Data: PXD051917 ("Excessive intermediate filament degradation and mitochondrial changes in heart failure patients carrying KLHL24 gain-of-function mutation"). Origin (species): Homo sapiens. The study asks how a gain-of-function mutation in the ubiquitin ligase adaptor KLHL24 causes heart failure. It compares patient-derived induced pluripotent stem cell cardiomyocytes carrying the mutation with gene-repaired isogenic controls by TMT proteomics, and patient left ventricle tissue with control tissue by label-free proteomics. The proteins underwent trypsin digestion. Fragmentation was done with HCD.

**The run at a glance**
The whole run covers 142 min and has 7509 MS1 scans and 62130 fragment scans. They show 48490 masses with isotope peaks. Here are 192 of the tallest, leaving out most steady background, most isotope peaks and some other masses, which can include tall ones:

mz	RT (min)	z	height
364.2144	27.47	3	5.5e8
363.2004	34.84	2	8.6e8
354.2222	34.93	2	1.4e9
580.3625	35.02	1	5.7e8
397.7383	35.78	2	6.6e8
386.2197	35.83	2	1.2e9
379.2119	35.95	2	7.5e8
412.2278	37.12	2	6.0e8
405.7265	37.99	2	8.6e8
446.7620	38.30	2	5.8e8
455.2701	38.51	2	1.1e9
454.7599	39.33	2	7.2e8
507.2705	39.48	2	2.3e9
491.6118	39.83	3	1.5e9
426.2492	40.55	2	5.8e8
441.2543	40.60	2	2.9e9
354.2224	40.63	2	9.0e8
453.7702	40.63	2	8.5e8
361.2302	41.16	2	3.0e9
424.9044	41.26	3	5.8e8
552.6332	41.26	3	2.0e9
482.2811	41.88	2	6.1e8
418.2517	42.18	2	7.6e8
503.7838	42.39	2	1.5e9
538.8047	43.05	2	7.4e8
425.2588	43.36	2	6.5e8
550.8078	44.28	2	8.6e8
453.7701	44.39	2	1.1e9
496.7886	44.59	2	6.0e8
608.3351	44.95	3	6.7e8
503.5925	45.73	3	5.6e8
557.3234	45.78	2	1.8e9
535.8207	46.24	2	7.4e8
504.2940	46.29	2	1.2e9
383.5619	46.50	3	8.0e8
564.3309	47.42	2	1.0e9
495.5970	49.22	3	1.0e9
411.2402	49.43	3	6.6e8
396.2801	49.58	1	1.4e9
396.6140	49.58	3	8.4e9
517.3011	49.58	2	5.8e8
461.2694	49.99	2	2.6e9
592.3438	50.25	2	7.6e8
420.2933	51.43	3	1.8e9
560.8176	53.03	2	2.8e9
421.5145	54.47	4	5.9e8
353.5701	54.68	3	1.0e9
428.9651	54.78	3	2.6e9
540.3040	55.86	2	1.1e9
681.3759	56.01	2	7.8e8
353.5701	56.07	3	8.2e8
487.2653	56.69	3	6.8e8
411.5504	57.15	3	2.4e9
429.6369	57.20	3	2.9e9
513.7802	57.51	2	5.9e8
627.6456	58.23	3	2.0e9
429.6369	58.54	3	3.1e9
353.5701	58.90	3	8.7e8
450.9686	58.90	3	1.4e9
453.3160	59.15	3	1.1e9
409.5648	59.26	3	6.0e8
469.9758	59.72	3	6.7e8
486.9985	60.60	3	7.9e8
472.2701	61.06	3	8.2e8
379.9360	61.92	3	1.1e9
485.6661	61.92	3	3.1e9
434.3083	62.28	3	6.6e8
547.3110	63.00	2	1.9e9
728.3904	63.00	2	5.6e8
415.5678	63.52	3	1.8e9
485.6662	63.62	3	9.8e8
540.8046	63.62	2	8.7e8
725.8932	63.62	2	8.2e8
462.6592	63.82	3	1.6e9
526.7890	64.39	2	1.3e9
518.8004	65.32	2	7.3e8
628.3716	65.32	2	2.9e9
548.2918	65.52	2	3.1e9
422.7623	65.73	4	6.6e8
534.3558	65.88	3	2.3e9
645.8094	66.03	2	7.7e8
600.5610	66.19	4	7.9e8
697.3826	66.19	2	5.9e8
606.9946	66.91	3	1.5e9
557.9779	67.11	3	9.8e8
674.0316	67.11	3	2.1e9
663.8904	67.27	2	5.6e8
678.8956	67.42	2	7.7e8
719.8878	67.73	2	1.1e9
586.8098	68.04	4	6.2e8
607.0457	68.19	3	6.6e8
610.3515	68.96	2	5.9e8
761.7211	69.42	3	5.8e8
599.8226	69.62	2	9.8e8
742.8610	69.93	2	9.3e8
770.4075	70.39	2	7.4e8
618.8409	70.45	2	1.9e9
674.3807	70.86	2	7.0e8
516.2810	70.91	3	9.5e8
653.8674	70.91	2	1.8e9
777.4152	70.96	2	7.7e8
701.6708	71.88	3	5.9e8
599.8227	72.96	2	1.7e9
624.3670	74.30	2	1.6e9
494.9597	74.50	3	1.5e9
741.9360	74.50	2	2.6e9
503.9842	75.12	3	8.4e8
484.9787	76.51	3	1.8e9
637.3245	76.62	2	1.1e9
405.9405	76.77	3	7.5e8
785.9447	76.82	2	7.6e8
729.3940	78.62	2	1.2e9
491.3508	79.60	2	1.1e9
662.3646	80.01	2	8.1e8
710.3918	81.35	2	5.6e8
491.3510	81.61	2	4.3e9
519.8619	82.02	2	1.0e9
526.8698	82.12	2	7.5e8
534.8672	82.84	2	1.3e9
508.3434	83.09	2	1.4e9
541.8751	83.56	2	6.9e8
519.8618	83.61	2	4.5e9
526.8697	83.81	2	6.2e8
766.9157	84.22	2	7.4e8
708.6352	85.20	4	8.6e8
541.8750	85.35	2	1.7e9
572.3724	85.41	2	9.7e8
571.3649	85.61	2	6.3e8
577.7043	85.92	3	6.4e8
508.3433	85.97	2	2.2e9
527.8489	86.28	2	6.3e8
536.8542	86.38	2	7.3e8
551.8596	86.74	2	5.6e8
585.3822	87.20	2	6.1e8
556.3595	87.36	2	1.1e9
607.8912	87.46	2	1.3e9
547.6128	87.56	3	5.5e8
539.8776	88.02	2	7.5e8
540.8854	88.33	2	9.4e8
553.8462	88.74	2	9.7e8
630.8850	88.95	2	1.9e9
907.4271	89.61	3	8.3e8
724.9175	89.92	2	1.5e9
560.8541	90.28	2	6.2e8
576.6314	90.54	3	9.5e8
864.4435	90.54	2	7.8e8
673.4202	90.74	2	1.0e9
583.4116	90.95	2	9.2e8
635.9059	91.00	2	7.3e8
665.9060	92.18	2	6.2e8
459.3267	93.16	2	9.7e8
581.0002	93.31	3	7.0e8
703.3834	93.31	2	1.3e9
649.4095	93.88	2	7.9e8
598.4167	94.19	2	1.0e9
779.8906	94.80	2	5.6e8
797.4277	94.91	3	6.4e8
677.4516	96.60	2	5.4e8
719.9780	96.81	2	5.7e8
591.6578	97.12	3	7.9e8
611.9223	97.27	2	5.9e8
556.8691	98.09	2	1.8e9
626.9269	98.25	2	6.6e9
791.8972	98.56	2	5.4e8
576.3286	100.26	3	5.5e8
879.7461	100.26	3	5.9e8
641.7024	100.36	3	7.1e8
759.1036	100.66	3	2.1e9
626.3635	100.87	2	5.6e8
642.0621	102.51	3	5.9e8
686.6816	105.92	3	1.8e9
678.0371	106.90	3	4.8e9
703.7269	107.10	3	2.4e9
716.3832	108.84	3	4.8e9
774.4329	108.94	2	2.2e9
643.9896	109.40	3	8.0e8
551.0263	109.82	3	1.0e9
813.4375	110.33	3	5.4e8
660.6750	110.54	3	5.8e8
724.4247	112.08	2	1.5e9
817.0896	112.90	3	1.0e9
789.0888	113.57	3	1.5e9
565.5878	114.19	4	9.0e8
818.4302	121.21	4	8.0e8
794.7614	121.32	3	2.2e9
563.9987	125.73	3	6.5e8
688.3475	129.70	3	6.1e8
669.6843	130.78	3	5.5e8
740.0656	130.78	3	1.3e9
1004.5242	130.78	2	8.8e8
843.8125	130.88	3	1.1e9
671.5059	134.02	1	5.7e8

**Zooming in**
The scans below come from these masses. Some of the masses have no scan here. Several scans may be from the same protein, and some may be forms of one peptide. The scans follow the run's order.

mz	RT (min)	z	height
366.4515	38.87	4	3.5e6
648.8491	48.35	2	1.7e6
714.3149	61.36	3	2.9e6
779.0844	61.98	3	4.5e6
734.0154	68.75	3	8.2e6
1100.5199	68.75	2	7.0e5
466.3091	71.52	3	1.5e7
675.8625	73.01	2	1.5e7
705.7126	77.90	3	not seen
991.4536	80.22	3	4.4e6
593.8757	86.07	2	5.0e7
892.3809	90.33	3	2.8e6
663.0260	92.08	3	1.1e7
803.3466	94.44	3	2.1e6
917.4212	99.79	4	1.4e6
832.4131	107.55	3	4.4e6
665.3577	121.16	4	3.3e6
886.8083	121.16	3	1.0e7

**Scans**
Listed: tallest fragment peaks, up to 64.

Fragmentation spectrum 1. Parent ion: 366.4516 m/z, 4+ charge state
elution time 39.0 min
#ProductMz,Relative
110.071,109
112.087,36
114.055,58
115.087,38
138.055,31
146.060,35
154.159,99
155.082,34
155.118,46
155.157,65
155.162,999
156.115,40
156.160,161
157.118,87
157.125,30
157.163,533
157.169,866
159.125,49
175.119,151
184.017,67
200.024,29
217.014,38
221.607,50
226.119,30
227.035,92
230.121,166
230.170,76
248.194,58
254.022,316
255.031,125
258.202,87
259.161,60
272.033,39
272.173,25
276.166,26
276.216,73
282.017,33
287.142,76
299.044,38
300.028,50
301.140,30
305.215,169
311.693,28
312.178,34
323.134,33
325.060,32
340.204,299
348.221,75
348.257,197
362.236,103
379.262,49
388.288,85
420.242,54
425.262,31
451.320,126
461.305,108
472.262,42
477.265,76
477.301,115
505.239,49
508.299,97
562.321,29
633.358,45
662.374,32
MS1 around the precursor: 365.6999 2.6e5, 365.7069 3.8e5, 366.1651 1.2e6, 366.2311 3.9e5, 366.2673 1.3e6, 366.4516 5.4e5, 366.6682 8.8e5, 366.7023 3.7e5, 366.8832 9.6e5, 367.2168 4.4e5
Proposed peptide: (tmtpro)-GQDPQAHIHR
Confidence: high, 90%
Source protein: Testis-specific Y-encoded-like protein 4 (TSPYL4, Q9UJ04)
Explained peaks: imm H = 110.071 | imm R-NH3 = 112.087 | y1 = 175.119 | intact tag = 305.215 | y2 = 312.178 | b1 = 362.236 | y3 = 425.262 | y4 = 562.321 | y5 = 633.358

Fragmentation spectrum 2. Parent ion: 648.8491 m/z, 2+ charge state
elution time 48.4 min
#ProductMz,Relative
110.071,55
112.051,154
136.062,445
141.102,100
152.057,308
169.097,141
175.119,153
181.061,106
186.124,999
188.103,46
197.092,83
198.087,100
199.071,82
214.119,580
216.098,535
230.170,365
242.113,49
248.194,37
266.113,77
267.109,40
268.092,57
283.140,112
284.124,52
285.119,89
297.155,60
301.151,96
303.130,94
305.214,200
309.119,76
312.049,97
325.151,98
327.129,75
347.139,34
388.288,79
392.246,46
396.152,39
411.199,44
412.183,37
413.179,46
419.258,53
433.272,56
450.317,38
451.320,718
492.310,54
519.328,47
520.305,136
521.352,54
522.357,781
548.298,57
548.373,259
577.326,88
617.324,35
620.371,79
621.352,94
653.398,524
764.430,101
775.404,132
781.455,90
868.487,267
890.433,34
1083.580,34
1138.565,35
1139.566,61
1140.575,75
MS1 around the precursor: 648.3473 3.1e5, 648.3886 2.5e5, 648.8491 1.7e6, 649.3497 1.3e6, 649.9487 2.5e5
Proposed peptide: NVSQSQMAK(tmtpro)
Confidence: very high, 99%
Source protein: Signal recognition particle subunit SRP54 (SRP54, P61011)
Explained peaks: a2 = 186.124 | internal SQ-CO = 188.103 | b2-NH3 = 197.092 | internal SQ-H2O = 198.087 | b2 = 214.119 | internal SQ = 216.098 | b3-H2O = 283.140 | b3-NH3 = 284.124 | internal SQS-H2O = 285.119 | b3 = 301.151 | internal SQS = 303.130 | intact tag = 305.214 | internal SQM = 347.139 | b4-H2O = 411.199 | b4-NH3 = 412.183 | y1 = 451.320 | y2 = 522.357 | y3 = 653.398 | y4-NH3 = 764.430 | y4 = 781.455 | y5 = 868.487 | y7 = 1083.580

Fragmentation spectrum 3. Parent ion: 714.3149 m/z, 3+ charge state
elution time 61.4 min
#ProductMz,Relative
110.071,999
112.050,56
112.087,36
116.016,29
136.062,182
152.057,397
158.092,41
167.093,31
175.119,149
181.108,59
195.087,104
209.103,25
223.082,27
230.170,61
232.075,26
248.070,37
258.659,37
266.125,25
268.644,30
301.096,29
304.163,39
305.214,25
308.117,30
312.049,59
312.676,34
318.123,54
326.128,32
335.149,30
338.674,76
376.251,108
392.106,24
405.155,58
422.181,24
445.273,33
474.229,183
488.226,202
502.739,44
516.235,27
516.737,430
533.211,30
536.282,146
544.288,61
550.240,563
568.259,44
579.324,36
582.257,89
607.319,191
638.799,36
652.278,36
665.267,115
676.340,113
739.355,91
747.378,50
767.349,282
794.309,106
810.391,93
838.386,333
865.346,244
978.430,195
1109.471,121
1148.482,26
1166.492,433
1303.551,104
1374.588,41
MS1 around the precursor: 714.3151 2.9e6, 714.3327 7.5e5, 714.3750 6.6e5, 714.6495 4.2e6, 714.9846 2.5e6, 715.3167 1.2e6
Proposed peptide: (tmtpro)-AC(cam)AC(cam)AHGMLAEDGASC(cam)R
Confidence: very high, 99%
Source protein: Prolow-density lipoprotein receptor-related protein 1 (LRP1, Q07954)
Explained peaks: imm H = 110.071 | imm R-NH3 = 112.087 | y1-NH3 = 158.092 | internal HG-CO = 167.093 | y1 = 175.119 | internal AH-CO = 181.108 | internal HG = 195.087 | internal AH = 209.103 | internal C(cam)A = 232.075 | internal SC(cam) = 248.070 | internal AHG = 266.125 | intact tag = 305.214 | y2-NH3 = 318.123 | internal HGM = 326.128 | y2 = 335.149 | b1 = 376.251 | internal C(cam)AC(cam) = 392.106 | y3-NH3 = 405.155 | y3 = 422.181 | b6^2 = 488.226 | b7^2 = 516.737 | y5-NH3 = 533.211 | b2 = 536.282 | y5 = 550.240 | a3 = 579.324 | b8^2 = 582.257 | b3 = 607.319 | b9^2 = 638.799 | y12^2 = 652.278 | y6 = 665.267 | a4 = 739.355 | b4 = 767.349 | y7 = 794.309 | a5 = 810.391 | b5 = 838.386 | y8 = 865.346 | y9 = 978.430 | y10 = 1109.471 | y11-H2O = 1148.482 | y11 = 1166.492 | y12 = 1303.551 | y13 = 1374.588

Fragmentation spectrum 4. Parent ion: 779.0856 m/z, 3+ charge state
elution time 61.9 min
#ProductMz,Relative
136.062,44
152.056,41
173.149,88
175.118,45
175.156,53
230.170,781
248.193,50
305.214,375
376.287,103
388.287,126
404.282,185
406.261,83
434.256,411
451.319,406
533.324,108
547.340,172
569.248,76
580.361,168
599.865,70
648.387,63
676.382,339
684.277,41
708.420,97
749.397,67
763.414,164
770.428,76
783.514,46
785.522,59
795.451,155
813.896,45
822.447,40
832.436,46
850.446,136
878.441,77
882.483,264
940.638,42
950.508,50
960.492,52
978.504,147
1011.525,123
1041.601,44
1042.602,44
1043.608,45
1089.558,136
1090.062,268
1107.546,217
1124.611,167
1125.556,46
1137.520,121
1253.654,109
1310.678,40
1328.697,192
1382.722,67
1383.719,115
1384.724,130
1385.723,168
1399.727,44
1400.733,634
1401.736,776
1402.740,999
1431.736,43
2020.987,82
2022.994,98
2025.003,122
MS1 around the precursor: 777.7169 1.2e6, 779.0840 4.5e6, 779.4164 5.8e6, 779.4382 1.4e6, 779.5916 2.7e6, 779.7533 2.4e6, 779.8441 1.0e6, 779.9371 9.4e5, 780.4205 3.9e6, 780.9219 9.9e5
Proposed peptide: (tmtpro)-VESEESGDEEGK(tmtpro)K(tmtpro)
Confidence: high, 90%
Source protein: Protein phosphatase 1 regulatory subunit 7 (PPP1R7, Q15435)
Explained peaks: intact tag = 305.214 | a1 = 376.287 | b1 = 404.282 | y1 = 451.319 | b2 = 533.324 | y5^2 = 599.865 | b4 = 749.397 | b5 = 878.441 | y3 = 940.638 | b8 = 1137.520
Likely also present: (tmtpro)-ELESSQEK(tmtpro) (2+), giving b2 = 547.340 | y2 = 580.361 | b3 = 676.382 | y3 = 708.420 | b4 = 763.414 | y4 = 795.451 | b5 = 850.446 | y5 = 882.483 | b6 = 978.504 | y6 = 1011.525 | b7 = 1107.546 | y7 = 1124.611

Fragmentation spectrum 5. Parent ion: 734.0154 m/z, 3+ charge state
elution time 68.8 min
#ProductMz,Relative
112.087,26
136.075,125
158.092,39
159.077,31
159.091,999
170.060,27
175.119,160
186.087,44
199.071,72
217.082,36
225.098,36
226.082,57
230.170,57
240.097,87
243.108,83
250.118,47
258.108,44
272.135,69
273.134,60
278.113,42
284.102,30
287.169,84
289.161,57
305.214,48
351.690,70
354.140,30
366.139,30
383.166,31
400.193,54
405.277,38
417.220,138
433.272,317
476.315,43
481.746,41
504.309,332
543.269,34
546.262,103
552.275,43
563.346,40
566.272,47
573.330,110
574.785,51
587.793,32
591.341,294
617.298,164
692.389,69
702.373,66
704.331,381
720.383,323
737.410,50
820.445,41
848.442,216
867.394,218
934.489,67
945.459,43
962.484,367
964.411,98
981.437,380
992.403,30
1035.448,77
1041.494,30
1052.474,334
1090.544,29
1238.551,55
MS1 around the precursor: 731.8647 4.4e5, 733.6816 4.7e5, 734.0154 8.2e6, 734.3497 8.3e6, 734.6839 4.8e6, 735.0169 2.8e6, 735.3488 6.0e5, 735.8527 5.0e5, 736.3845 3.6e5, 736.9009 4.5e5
Proposed peptide: (tmtpro)-QASEQNWANYSAEQNR
Confidence: very high, 99%
Source protein: Gap junction alpha-1 protein (GJA1, P17302)
Explained peaks: imm R-NH3 = 112.087 | imm Y = 136.075 | y1-NH3 = 158.092 | internal AS = 159.077 | imm W = 159.091 | y1 = 175.119 | internal AN = 186.087 | internal SE-H2O = 199.071 | internal SE = 217.082 | internal EQ-H2O = 240.097 | internal QN = 243.108 | internal NY-CO = 250.118 | internal EQ = 258.108 | y2-NH3 = 272.135 | internal NY = 278.113 | y2 = 289.161 | intact tag = 305.214 | y3-NH3 = 400.193 | a1 = 405.277 | y3 = 417.220 | b1 = 433.272 | a2 = 476.315 | b2 = 504.309 | y4 = 546.262 | a3 = 563.346 | b3-H2O = 573.330 | b3 = 591.341 | y5 = 617.298 | a4 = 692.389 | b4-H2O = 702.373 | y6 = 704.331 | b4 = 720.383 | a5 = 820.445 | b5 = 848.442 | y7 = 867.394 | a6 = 934.489 | b6-NH3 = 945.459 | b6 = 962.484 | y8-NH3 = 964.411 | y8 = 981.437 | y9-NH3 = 1035.448 | y9 = 1052.474 | y10 = 1238.551

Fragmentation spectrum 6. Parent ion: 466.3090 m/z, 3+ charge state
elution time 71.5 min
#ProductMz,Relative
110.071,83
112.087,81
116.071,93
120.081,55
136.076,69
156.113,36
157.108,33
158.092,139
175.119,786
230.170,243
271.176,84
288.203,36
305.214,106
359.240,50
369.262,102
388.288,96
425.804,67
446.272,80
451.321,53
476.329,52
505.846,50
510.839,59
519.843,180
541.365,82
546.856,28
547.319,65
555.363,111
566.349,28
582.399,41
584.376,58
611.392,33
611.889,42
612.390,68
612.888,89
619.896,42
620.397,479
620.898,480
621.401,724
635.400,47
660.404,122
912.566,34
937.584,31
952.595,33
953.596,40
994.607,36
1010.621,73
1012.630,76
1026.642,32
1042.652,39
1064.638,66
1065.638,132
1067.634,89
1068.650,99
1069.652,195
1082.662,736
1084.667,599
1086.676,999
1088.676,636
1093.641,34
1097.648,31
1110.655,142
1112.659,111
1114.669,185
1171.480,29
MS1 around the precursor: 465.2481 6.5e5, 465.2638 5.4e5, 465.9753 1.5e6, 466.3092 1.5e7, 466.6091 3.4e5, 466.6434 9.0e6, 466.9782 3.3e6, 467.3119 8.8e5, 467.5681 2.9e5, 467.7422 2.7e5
Proposed peptide: (tmtpro)-K(tmtpro)ITSALR
Confidence: very high, 99%
Source protein: Signal recognition particle subunit SRP54 (SRP54, P61011)
Explained peaks: imm R-NH3 = 112.087 | y1-H2O = 157.108 | y1-NH3 = 158.092 | y1 = 175.119 | y2-NH3 = 271.176 | y2 = 288.203 | intact tag = 305.214 | y3 = 359.240 | b1^2 = 369.262 | b2^2 = 425.804 | y4 = 446.272 | b3^2 = 476.329 | b4-H2O^2 = 510.839 | b4^2 = 519.843 | y5 = 547.319 | b5^2 = 555.363 | y6 = 660.404

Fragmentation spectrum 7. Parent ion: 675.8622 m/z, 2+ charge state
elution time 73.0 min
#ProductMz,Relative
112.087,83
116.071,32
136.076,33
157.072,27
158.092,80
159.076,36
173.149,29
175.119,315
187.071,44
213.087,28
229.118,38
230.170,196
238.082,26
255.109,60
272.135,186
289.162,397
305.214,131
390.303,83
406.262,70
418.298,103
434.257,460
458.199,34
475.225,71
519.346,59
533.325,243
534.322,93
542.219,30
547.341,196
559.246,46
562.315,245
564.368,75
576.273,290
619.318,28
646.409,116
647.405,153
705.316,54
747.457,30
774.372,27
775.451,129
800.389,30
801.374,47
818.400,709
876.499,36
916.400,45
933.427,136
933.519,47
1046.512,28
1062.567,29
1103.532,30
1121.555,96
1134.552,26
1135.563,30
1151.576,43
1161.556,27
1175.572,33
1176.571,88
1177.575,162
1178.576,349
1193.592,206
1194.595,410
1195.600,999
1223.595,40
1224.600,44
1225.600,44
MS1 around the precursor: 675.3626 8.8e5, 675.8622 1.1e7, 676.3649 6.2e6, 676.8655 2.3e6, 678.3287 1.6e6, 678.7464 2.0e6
Proposed peptide: (tmtpro)-IDLETGENR
Confidence: very high, 99%
Source protein: Prolow-density lipoprotein receptor-related protein 1 (LRP1, Q07954)
Explained peaks: imm R-NH3 = 112.087 | y1-NH3 = 158.092 | y1 = 175.119 | y2-NH3 = 272.135 | y2 = 289.162 | intact tag = 305.214 | a1 = 390.303 | b1 = 418.298 | y4-NH3 = 458.199 | y4 = 475.225 | b2 = 533.325 | y5-NH3 = 559.246 | y5 = 576.273 | b3 = 646.409 | y6 = 705.316 | a4 = 747.457 | b4 = 775.451 | y7-H2O = 800.389 | y7-NH3 = 801.374 | y7 = 818.400 | b5 = 876.499 | y8-NH3 = 916.400 | y8 = 933.427 | b6 = 933.519 | b7 = 1062.567

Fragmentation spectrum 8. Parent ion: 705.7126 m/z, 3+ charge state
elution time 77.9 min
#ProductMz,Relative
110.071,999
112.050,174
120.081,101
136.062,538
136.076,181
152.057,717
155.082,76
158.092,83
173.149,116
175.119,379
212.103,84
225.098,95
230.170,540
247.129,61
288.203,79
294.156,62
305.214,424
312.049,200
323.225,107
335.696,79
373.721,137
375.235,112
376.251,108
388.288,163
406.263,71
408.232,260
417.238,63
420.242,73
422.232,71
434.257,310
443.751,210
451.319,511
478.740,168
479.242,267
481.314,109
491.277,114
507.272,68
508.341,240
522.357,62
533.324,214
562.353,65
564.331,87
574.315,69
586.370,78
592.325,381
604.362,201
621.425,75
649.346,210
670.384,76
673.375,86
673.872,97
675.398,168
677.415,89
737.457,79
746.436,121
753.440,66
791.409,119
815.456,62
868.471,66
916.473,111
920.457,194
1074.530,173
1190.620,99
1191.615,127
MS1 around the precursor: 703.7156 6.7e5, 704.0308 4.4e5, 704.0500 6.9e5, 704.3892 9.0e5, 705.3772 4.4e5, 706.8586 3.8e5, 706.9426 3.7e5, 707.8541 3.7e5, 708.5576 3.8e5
Proposed peptide: (tmtpro)-GLEAASAAEAADSSQK(tmtpro) at M+1
Confidence: high, 90%
Source protein: Testis-specific Y-encoded-like protein 4 (TSPYL4, Q9UJ04)
Explained peaks: intact tag = 305.214 | y1 = 451.319 | y2-NH3 = 562.353 | b3 = 604.362 | b4 = 675.398 | b5 = 746.436 | y4 = 753.440 | b6-H2O = 815.456 | y5 = 868.471

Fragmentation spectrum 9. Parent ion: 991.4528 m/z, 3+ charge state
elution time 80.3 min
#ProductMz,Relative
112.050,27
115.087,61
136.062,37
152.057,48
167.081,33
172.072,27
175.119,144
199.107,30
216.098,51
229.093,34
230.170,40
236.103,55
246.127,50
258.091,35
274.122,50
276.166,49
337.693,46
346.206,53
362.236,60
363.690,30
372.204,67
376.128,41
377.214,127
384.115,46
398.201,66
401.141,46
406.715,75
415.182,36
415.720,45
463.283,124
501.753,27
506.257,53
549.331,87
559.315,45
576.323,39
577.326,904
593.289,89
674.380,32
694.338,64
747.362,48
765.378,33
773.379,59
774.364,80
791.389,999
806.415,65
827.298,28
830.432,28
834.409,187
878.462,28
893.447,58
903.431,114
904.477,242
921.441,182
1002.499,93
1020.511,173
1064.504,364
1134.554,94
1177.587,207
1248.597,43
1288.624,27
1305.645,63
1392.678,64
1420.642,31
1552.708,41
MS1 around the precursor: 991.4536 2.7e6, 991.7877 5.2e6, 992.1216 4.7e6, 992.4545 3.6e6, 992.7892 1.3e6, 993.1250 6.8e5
Proposed peptide: (tmtpro)-GTNPC(cam)SVNNGDC(cam)SQLC(cam)LPTSETTR
Confidence: very high, 99%
Source protein: Prolow-density lipoprotein receptor-related protein 1 (LRP1, Q07954)
Explained peaks: internal NG = 172.072 | y1 = 175.119 | internal PT = 199.107 | internal TN = 216.098 | internal NN = 229.093 | internal LC(cam)-CO = 246.127 | internal PC(cam) = 258.091 | internal LC(cam) = 274.122 | y2 = 276.166 | b1 = 362.236 | internal C(cam)SQ = 376.128 | y3 = 377.214 | internal NNGD = 401.141 | internal PTSE = 415.182 | b2 = 463.283 | y4 = 506.257 | a3 = 549.331 | b3-H2O = 559.315 | b3 = 577.326 | y5 = 593.289 | b4 = 674.380 | y6 = 694.338 | y7-H2O = 773.379 | y7-NH3 = 774.364 | y7 = 791.389 | a5 = 806.415 | b5 = 834.409 | a6 = 893.447 | b6-H2O = 903.431 | y8 = 904.477 | b6 = 921.441 | b7-H2O = 1002.499 | b7 = 1020.511 | y9 = 1064.504 | b8 = 1134.554 | y10 = 1177.587 | b9 = 1248.597 | y11-NH3 = 1288.624 | y11 = 1305.645 | y12 = 1392.678 | b11 = 1420.642 | y13 = 1552.708

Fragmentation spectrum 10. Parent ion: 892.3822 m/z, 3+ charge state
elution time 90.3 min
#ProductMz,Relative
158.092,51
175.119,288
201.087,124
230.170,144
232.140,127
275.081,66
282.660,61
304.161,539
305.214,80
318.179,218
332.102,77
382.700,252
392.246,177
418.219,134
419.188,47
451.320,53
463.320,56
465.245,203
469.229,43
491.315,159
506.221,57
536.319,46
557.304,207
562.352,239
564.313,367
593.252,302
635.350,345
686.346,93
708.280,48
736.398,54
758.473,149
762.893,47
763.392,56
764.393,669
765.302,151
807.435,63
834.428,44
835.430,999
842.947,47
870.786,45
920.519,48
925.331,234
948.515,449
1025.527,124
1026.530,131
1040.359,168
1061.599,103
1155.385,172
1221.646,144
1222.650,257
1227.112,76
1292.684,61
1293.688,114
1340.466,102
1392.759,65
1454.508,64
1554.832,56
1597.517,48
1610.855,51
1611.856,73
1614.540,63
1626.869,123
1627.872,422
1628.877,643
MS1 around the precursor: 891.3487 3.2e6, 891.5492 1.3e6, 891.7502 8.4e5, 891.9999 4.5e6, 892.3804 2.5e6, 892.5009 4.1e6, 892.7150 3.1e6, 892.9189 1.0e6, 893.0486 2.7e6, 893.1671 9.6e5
Proposed peptide: (tmtpro)-C(cam)VAEALLC(cam)NGQDDC(cam)GDSSDER
Confidence: very high, 99%
Source protein: Prolow-density lipoprotein receptor-related protein 1 (LRP1, Q07954)
Explained peaks: y1-NH3 = 158.092 | y1 = 175.119 | internal AE = 201.087 | internal C(cam)N = 275.081 | y2 = 304.161 | intact tag = 305.214 | internal C(cam)NG = 332.102 | y3 = 419.188 | b1 = 465.245 | y4 = 506.221 | a2 = 536.319 | b2 = 564.313 | y5 = 593.252 | b3 = 635.350 | y6 = 708.280 | a4 = 736.398 | b4 = 764.393 | y7 = 765.302 | a5 = 807.435 | b5 = 835.430 | a6 = 920.519 | y8 = 925.331 | b6 = 948.515 | y9 = 1040.359 | b7 = 1061.599 | y10 = 1155.385 | y12 = 1340.466 | y13 = 1454.508 | y14-NH3 = 1597.517 | y14 = 1614.540
Likely also present: (tmtpro)-SVAPVPLEEPVEGR (2+), giving y2 = 232.140 | b2 = 491.315 | y5 = 557.304 | b3 = 562.352 | y6 = 686.346 | b5 = 758.473 | y9 = 1025.527 | y11 = 1221.646 | y12 = 1292.684

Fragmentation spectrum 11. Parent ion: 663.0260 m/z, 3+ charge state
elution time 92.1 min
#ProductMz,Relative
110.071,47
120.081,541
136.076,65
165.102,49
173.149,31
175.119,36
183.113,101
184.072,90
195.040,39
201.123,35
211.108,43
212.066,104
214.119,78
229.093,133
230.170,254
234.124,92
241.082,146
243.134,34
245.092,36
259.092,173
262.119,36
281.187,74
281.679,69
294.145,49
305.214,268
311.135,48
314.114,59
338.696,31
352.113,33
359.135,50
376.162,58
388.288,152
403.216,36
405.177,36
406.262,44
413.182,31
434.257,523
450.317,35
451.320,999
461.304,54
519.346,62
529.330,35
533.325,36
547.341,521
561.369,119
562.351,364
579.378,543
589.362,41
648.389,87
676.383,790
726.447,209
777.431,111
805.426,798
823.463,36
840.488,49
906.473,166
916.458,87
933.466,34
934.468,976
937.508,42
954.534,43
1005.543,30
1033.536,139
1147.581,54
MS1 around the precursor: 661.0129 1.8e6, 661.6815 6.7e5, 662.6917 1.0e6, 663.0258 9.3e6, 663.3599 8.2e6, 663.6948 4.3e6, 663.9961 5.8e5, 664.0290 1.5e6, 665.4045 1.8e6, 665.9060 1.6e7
Proposed peptide: (tmtpro)-ELEEEVNNFQK(tmtpro)
Confidence: very high, 99%
Source protein: Septin-11 (SEPTIN11, Q9NVA2)
Explained peaks: imm F = 120.081 | internal VN = 214.119 | internal NN = 229.093 | internal NF-CO = 234.124 | internal EE-H2O = 241.082 | internal LE = 243.134 | internal EE = 259.092 | internal NF = 262.119 | y2-NH3^2 = 281.679 | intact tag = 305.214 | internal NNF = 376.162 | a1 = 406.262 | b1 = 434.257 | y1 = 451.320 | a2 = 519.346 | b2-H2O = 529.330 | b2 = 547.341 | y2-H2O = 561.369 | y2-NH3 = 562.351 | y2 = 579.378 | a3 = 648.389 | b3 = 676.383 | y3 = 726.447 | a4 = 777.431 | b4 = 805.426 | y4-NH3 = 823.463 | y4 = 840.488 | a5 = 906.473 | b5-H2O = 916.458 | b5 = 934.468 | y5-NH3 = 937.508 | y5 = 954.534 | a6 = 1005.543 | b6 = 1033.536 | b7 = 1147.581

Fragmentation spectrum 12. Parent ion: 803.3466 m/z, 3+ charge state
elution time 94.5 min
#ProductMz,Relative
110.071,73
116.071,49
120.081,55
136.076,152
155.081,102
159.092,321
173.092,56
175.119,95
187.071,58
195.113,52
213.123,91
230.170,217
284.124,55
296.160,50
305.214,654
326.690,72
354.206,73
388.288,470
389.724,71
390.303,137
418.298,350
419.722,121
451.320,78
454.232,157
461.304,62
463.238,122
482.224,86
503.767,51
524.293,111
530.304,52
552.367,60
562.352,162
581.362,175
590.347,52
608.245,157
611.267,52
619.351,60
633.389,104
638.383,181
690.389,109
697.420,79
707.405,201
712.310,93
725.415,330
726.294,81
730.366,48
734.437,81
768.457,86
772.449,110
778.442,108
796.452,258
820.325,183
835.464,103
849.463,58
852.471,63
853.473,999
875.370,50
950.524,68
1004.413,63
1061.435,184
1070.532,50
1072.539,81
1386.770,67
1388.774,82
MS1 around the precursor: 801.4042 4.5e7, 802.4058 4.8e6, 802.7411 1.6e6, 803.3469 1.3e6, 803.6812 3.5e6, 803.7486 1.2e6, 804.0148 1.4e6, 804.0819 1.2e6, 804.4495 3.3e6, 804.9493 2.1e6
Proposed peptide: (tmtpro)-C(cam)SC(cam)YEGWVLEPDGESC(cam)R
Confidence: high, 90%
Source protein: Prolow-density lipoprotein receptor-related protein 1 (LRP1, Q07954)
Explained peaks: imm Y = 136.076 | imm W = 159.092 | y1 = 175.119 | intact tag = 305.214 | y5 = 608.245 | b3 = 712.310 | y7 = 820.325 | b4 = 875.370 | b5 = 1004.413 | b6 = 1061.435

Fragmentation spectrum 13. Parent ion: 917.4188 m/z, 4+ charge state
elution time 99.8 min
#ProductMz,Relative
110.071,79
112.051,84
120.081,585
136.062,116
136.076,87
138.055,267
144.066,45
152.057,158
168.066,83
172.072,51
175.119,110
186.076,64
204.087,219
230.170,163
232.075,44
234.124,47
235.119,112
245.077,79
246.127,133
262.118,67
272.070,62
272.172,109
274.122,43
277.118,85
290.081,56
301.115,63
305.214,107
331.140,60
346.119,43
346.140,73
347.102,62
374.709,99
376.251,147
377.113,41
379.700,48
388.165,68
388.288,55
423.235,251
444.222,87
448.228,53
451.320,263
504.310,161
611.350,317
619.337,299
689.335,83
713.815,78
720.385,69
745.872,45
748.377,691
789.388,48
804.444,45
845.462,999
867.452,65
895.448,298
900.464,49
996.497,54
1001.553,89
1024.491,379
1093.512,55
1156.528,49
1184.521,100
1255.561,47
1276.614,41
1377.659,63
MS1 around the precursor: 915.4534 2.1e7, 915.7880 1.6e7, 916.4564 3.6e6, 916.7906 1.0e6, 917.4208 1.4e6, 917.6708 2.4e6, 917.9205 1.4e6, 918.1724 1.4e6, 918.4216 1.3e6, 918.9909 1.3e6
Proposed peptide: (tmtpro)-AQDEFEC(cam)ANGEC(cam)INFSLTC(cam)DGVPHC(cam)K(tmtpro)
Confidence: very high, 99%
Source protein: Prolow-density lipoprotein receptor-related protein 1 (LRP1, Q07954)
Explained peaks: imm H = 110.071 | imm F = 120.081 | internal NG = 172.072 | internal C(cam)A = 232.075 | internal NF-CO = 234.124 | internal PH = 235.119 | internal DE = 245.077 | internal C(cam)I-CO = 246.127 | internal NF = 262.118 | internal EC(cam)-H2O = 272.070 | internal C(cam)I = 274.122 | internal EF = 277.118 | internal EC(cam) = 290.081 | internal NGE = 301.115 | intact tag = 305.214 | internal C(cam)AN = 346.119 | internal GEC(cam) = 347.102 | y3^2 = 374.709 | b1 = 376.251 | internal TC(cam)D = 377.113 | internal C(cam)IN = 388.165 | y4^2 = 423.235 | y1 = 451.320 | b2 = 504.310 | y2 = 611.350 | b3 = 619.337 | y9^2 = 689.335 | a4 = 720.385 | y10^2 = 745.872 | b4 = 748.377 | y11^2 = 789.388 | y4 = 845.462 | a5 = 867.452 | b5 = 895.448 | a6 = 996.497 | y6 = 1001.553 | b6 = 1024.491 | a7 = 1156.528 | b7 = 1184.521 | b8 = 1255.561 | y8 = 1276.614 | y9 = 1377.659

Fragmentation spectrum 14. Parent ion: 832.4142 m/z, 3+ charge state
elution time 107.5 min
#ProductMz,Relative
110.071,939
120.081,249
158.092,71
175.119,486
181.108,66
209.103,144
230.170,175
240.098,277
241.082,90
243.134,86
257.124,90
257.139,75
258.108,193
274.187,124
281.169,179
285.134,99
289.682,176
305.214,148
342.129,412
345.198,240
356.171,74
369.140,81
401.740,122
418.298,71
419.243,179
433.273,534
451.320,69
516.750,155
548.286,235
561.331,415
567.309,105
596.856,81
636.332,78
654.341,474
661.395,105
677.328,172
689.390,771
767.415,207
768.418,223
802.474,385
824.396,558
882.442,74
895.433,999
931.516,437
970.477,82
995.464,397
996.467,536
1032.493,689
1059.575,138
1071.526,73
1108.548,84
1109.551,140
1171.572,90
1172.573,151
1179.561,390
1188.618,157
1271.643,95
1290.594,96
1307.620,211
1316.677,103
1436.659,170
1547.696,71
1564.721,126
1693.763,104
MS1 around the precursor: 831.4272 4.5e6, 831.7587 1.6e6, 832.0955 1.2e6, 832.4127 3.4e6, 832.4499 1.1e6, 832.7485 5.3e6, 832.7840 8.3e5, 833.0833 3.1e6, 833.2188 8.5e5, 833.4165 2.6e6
Proposed peptide: (tmtpro)-QQQLEQEQFHAFEEMIR
Confidence: very high, 99%
Source protein: STAM-binding protein (STAMBP, O95630)
Explained peaks: imm H = 110.071 | imm F = 120.081 | y1-NH3 = 158.092 | y1 = 175.119 | internal HA-CO = 181.108 | internal HA = 209.103 | internal EQ-H2O = 240.098 | internal LE = 243.134 | internal QQ = 257.124 | internal FH-CO = 257.139 | internal EQ = 258.108 | internal FH = 285.134 | intact tag = 305.214 | internal FHA = 356.171 | y3 = 419.243 | b1 = 433.273 | y8^2 = 516.750 | y4 = 548.286 | b2 = 561.331 | a3 = 661.395 | y5 = 677.328 | b3 = 689.390 | b4 = 802.474 | y6 = 824.396 | y7 = 895.433 | b5 = 931.516 | y8 = 1032.493 | b6 = 1059.575 | y9 = 1179.561 | b7 = 1188.618 | y10-NH3 = 1290.594 | y10 = 1307.620 | b8 = 1316.677 | y11 = 1436.659 | y12-NH3 = 1547.696 | y12 = 1564.721 | y13 = 1693.763

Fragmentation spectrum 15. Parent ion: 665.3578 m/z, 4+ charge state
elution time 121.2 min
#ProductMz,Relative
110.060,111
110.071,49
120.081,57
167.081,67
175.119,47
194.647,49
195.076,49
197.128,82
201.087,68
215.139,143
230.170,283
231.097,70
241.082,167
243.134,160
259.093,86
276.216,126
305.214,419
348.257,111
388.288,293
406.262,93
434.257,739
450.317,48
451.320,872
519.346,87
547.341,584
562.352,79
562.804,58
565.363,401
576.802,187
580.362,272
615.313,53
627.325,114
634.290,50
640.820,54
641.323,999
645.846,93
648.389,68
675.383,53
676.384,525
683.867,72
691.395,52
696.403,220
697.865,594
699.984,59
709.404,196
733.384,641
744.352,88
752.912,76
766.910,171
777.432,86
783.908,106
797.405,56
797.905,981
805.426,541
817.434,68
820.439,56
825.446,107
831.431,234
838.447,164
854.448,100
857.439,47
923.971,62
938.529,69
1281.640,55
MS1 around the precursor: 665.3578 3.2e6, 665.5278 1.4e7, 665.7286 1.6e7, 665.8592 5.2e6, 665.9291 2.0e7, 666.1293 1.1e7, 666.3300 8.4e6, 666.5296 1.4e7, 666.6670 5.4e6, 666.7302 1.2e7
Proposed peptide: (tmtpro)-RFEETGQELAELLEEEK(tmtpro)
Confidence: very high, 99%
Source protein: ADP-ribosylation factor-like protein 3 (ARL3, P36405)
Explained peaks: imm F = 120.081 | internal AE = 201.087 | internal EL-CO = 215.139 | internal ET = 231.097 | internal EE-H2O = 241.082 | internal EL = 243.134 | internal EE = 259.093 | intact tag = 305.214 | y1 = 451.320 | y2-H2O = 562.352 | b7^2 = 576.802 | y2 = 580.362 | b8^2 = 641.323 | y3-H2O = 691.395 | b9^2 = 697.865 | y3 = 709.404 | b10^2 = 733.384 | b11^2 = 797.905 | y4-H2O = 820.439 | y4 = 838.447 | b12^2 = 854.448 | b8 = 1281.640

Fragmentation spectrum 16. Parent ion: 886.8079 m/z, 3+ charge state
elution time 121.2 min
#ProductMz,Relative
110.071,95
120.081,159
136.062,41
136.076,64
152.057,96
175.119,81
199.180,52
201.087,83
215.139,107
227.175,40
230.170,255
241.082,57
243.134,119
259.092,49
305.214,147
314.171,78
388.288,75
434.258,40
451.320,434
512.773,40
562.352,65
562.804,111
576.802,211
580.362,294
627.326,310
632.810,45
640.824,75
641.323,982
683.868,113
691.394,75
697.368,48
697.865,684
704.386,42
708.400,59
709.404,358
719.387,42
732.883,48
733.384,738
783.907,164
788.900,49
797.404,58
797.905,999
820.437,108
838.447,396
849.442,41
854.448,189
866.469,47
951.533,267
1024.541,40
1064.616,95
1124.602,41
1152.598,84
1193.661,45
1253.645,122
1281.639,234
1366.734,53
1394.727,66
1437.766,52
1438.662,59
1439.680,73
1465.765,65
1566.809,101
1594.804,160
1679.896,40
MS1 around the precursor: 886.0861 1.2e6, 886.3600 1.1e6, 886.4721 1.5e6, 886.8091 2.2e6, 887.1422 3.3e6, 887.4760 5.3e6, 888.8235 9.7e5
The same neutral mass as scan 15, in a different charge state and at about the same time. Shared peaks include scan 15's b9^2, b10^2, b11^2, b12^2, y1, y2, y3 and y4.
Proposed peptide: (tmtpro)-RFEETGQELAELLEEEK(tmtpro)
Confidence: very high, 99%
Source protein: ADP-ribosylation factor-like protein 3 (ARL3, P36405)
Explained peaks: imm F = 120.081 | internal LL-CO = 199.180 | internal AE = 201.087 | internal EL-CO = 215.139 | internal LL = 227.175 | internal EE-H2O = 241.082 | internal EL = 243.134 | internal EE = 259.092 | intact tag = 305.214 | internal ELA = 314.171 | y1 = 451.320 | b6^2 = 512.773 | y2-H2O = 562.352 | b7^2 = 576.802 | y2 = 580.362 | b8-NH3^2 = 632.810 | b8^2 = 641.323 | y3-H2O = 691.394 | b9^2 = 697.865 | y3 = 709.404 | b10^2 = 733.384 | b11-H2O^2 = 788.900 | b11^2 = 797.905 | y4-H2O = 820.437 | y4 = 838.447 | b4-NH3 = 849.442 | b12^2 = 854.448 | b4 = 866.469 | y5 = 951.533 | b6 = 1024.541 | y6 = 1064.616 | a7 = 1124.602 | b7 = 1152.598 | y7 = 1193.661 | a8 = 1253.645 | b8 = 1281.639 | a9 = 1366.734 | b9 = 1394.727 | a10 = 1437.766 | b10 = 1465.765 | a11 = 1566.809 | b11 = 1594.804

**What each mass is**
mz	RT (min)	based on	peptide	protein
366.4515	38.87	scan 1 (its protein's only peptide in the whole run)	(tmtpro)-GQDPQAHIHR	TSPYL4 (rests on one peptide)
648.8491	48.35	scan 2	NVSQSQMAK(tmtpro)	SRP54
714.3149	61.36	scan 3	(tmtpro)-AC(cam)AC(cam)AHGMLAEDGASC(cam)R	LRP1
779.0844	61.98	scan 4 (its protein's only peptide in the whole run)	(tmtpro)-VESEESGDEEGK(tmtpro)K(tmtpro)	PPP1R7 (rests on one peptide)
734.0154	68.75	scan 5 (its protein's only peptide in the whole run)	(tmtpro)-QASEQNWANYSAEQNR	GJA1 (rests on one peptide)
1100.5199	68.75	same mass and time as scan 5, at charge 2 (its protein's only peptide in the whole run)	(tmtpro)-QASEQNWANYSAEQNR	GJA1 (rests on one peptide)
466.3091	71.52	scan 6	(tmtpro)-K(tmtpro)ITSALR	SRP54
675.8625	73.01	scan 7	(tmtpro)-IDLETGENR	LRP1
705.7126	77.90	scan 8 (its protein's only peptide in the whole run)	(tmtpro)-GLEAASAAEAADSSQK(tmtpro) at M+1	TSPYL4 (rests on one peptide)
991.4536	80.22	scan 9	(tmtpro)-GTNPC(cam)SVNNGDC(cam)SQLC(cam)LPTSETTR	LRP1
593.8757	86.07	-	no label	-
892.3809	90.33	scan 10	(tmtpro)-C(cam)VAEALLC(cam)NGQDDC(cam)GDSSDER	LRP1
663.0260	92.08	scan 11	(tmtpro)-ELEEEVNNFQK(tmtpro)	SEPTIN11
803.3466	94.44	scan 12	(tmtpro)-C(cam)SC(cam)YEGWVLEPDGESC(cam)R	LRP1
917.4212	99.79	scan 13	(tmtpro)-AQDEFEC(cam)ANGEC(cam)INFSLTC(cam)DGVPHC(cam)K(tmtpro)	LRP1
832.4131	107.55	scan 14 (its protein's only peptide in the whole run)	(tmtpro)-QQQLEQEQFHAFEEMIR	STAMBP (rests on one peptide)
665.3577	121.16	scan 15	(tmtpro)-RFEETGQELAELLEEEK(tmtpro)	ARL3
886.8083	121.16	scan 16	(tmtpro)-RFEETGQELAELLEEEK(tmtpro)	ARL3

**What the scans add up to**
- Scans 1 and 8: 2 peptides of Testis-specific Y-encoded-like protein 4 (TSPYL4, Q9UJ04). These scans cover residues 99-114 and 335-344 of its 414 residues.
- Scans 2 and 6: 2 peptides of Signal recognition particle subunit SRP54 (SRP54, P61011). These scans cover residues 9-15 and 449-457 of its 504 residues.
- Scans 3, 7, 9, 10, 12 and 13: 6 peptides of Prolow-density lipoprotein receptor-related protein 1 (LRP1, Q07954). These scans cover residues 1246-1262, 1846-1869, 2079-2087, 2179-2195, 2526-2551 and 2917-2937 of its 4544 residues.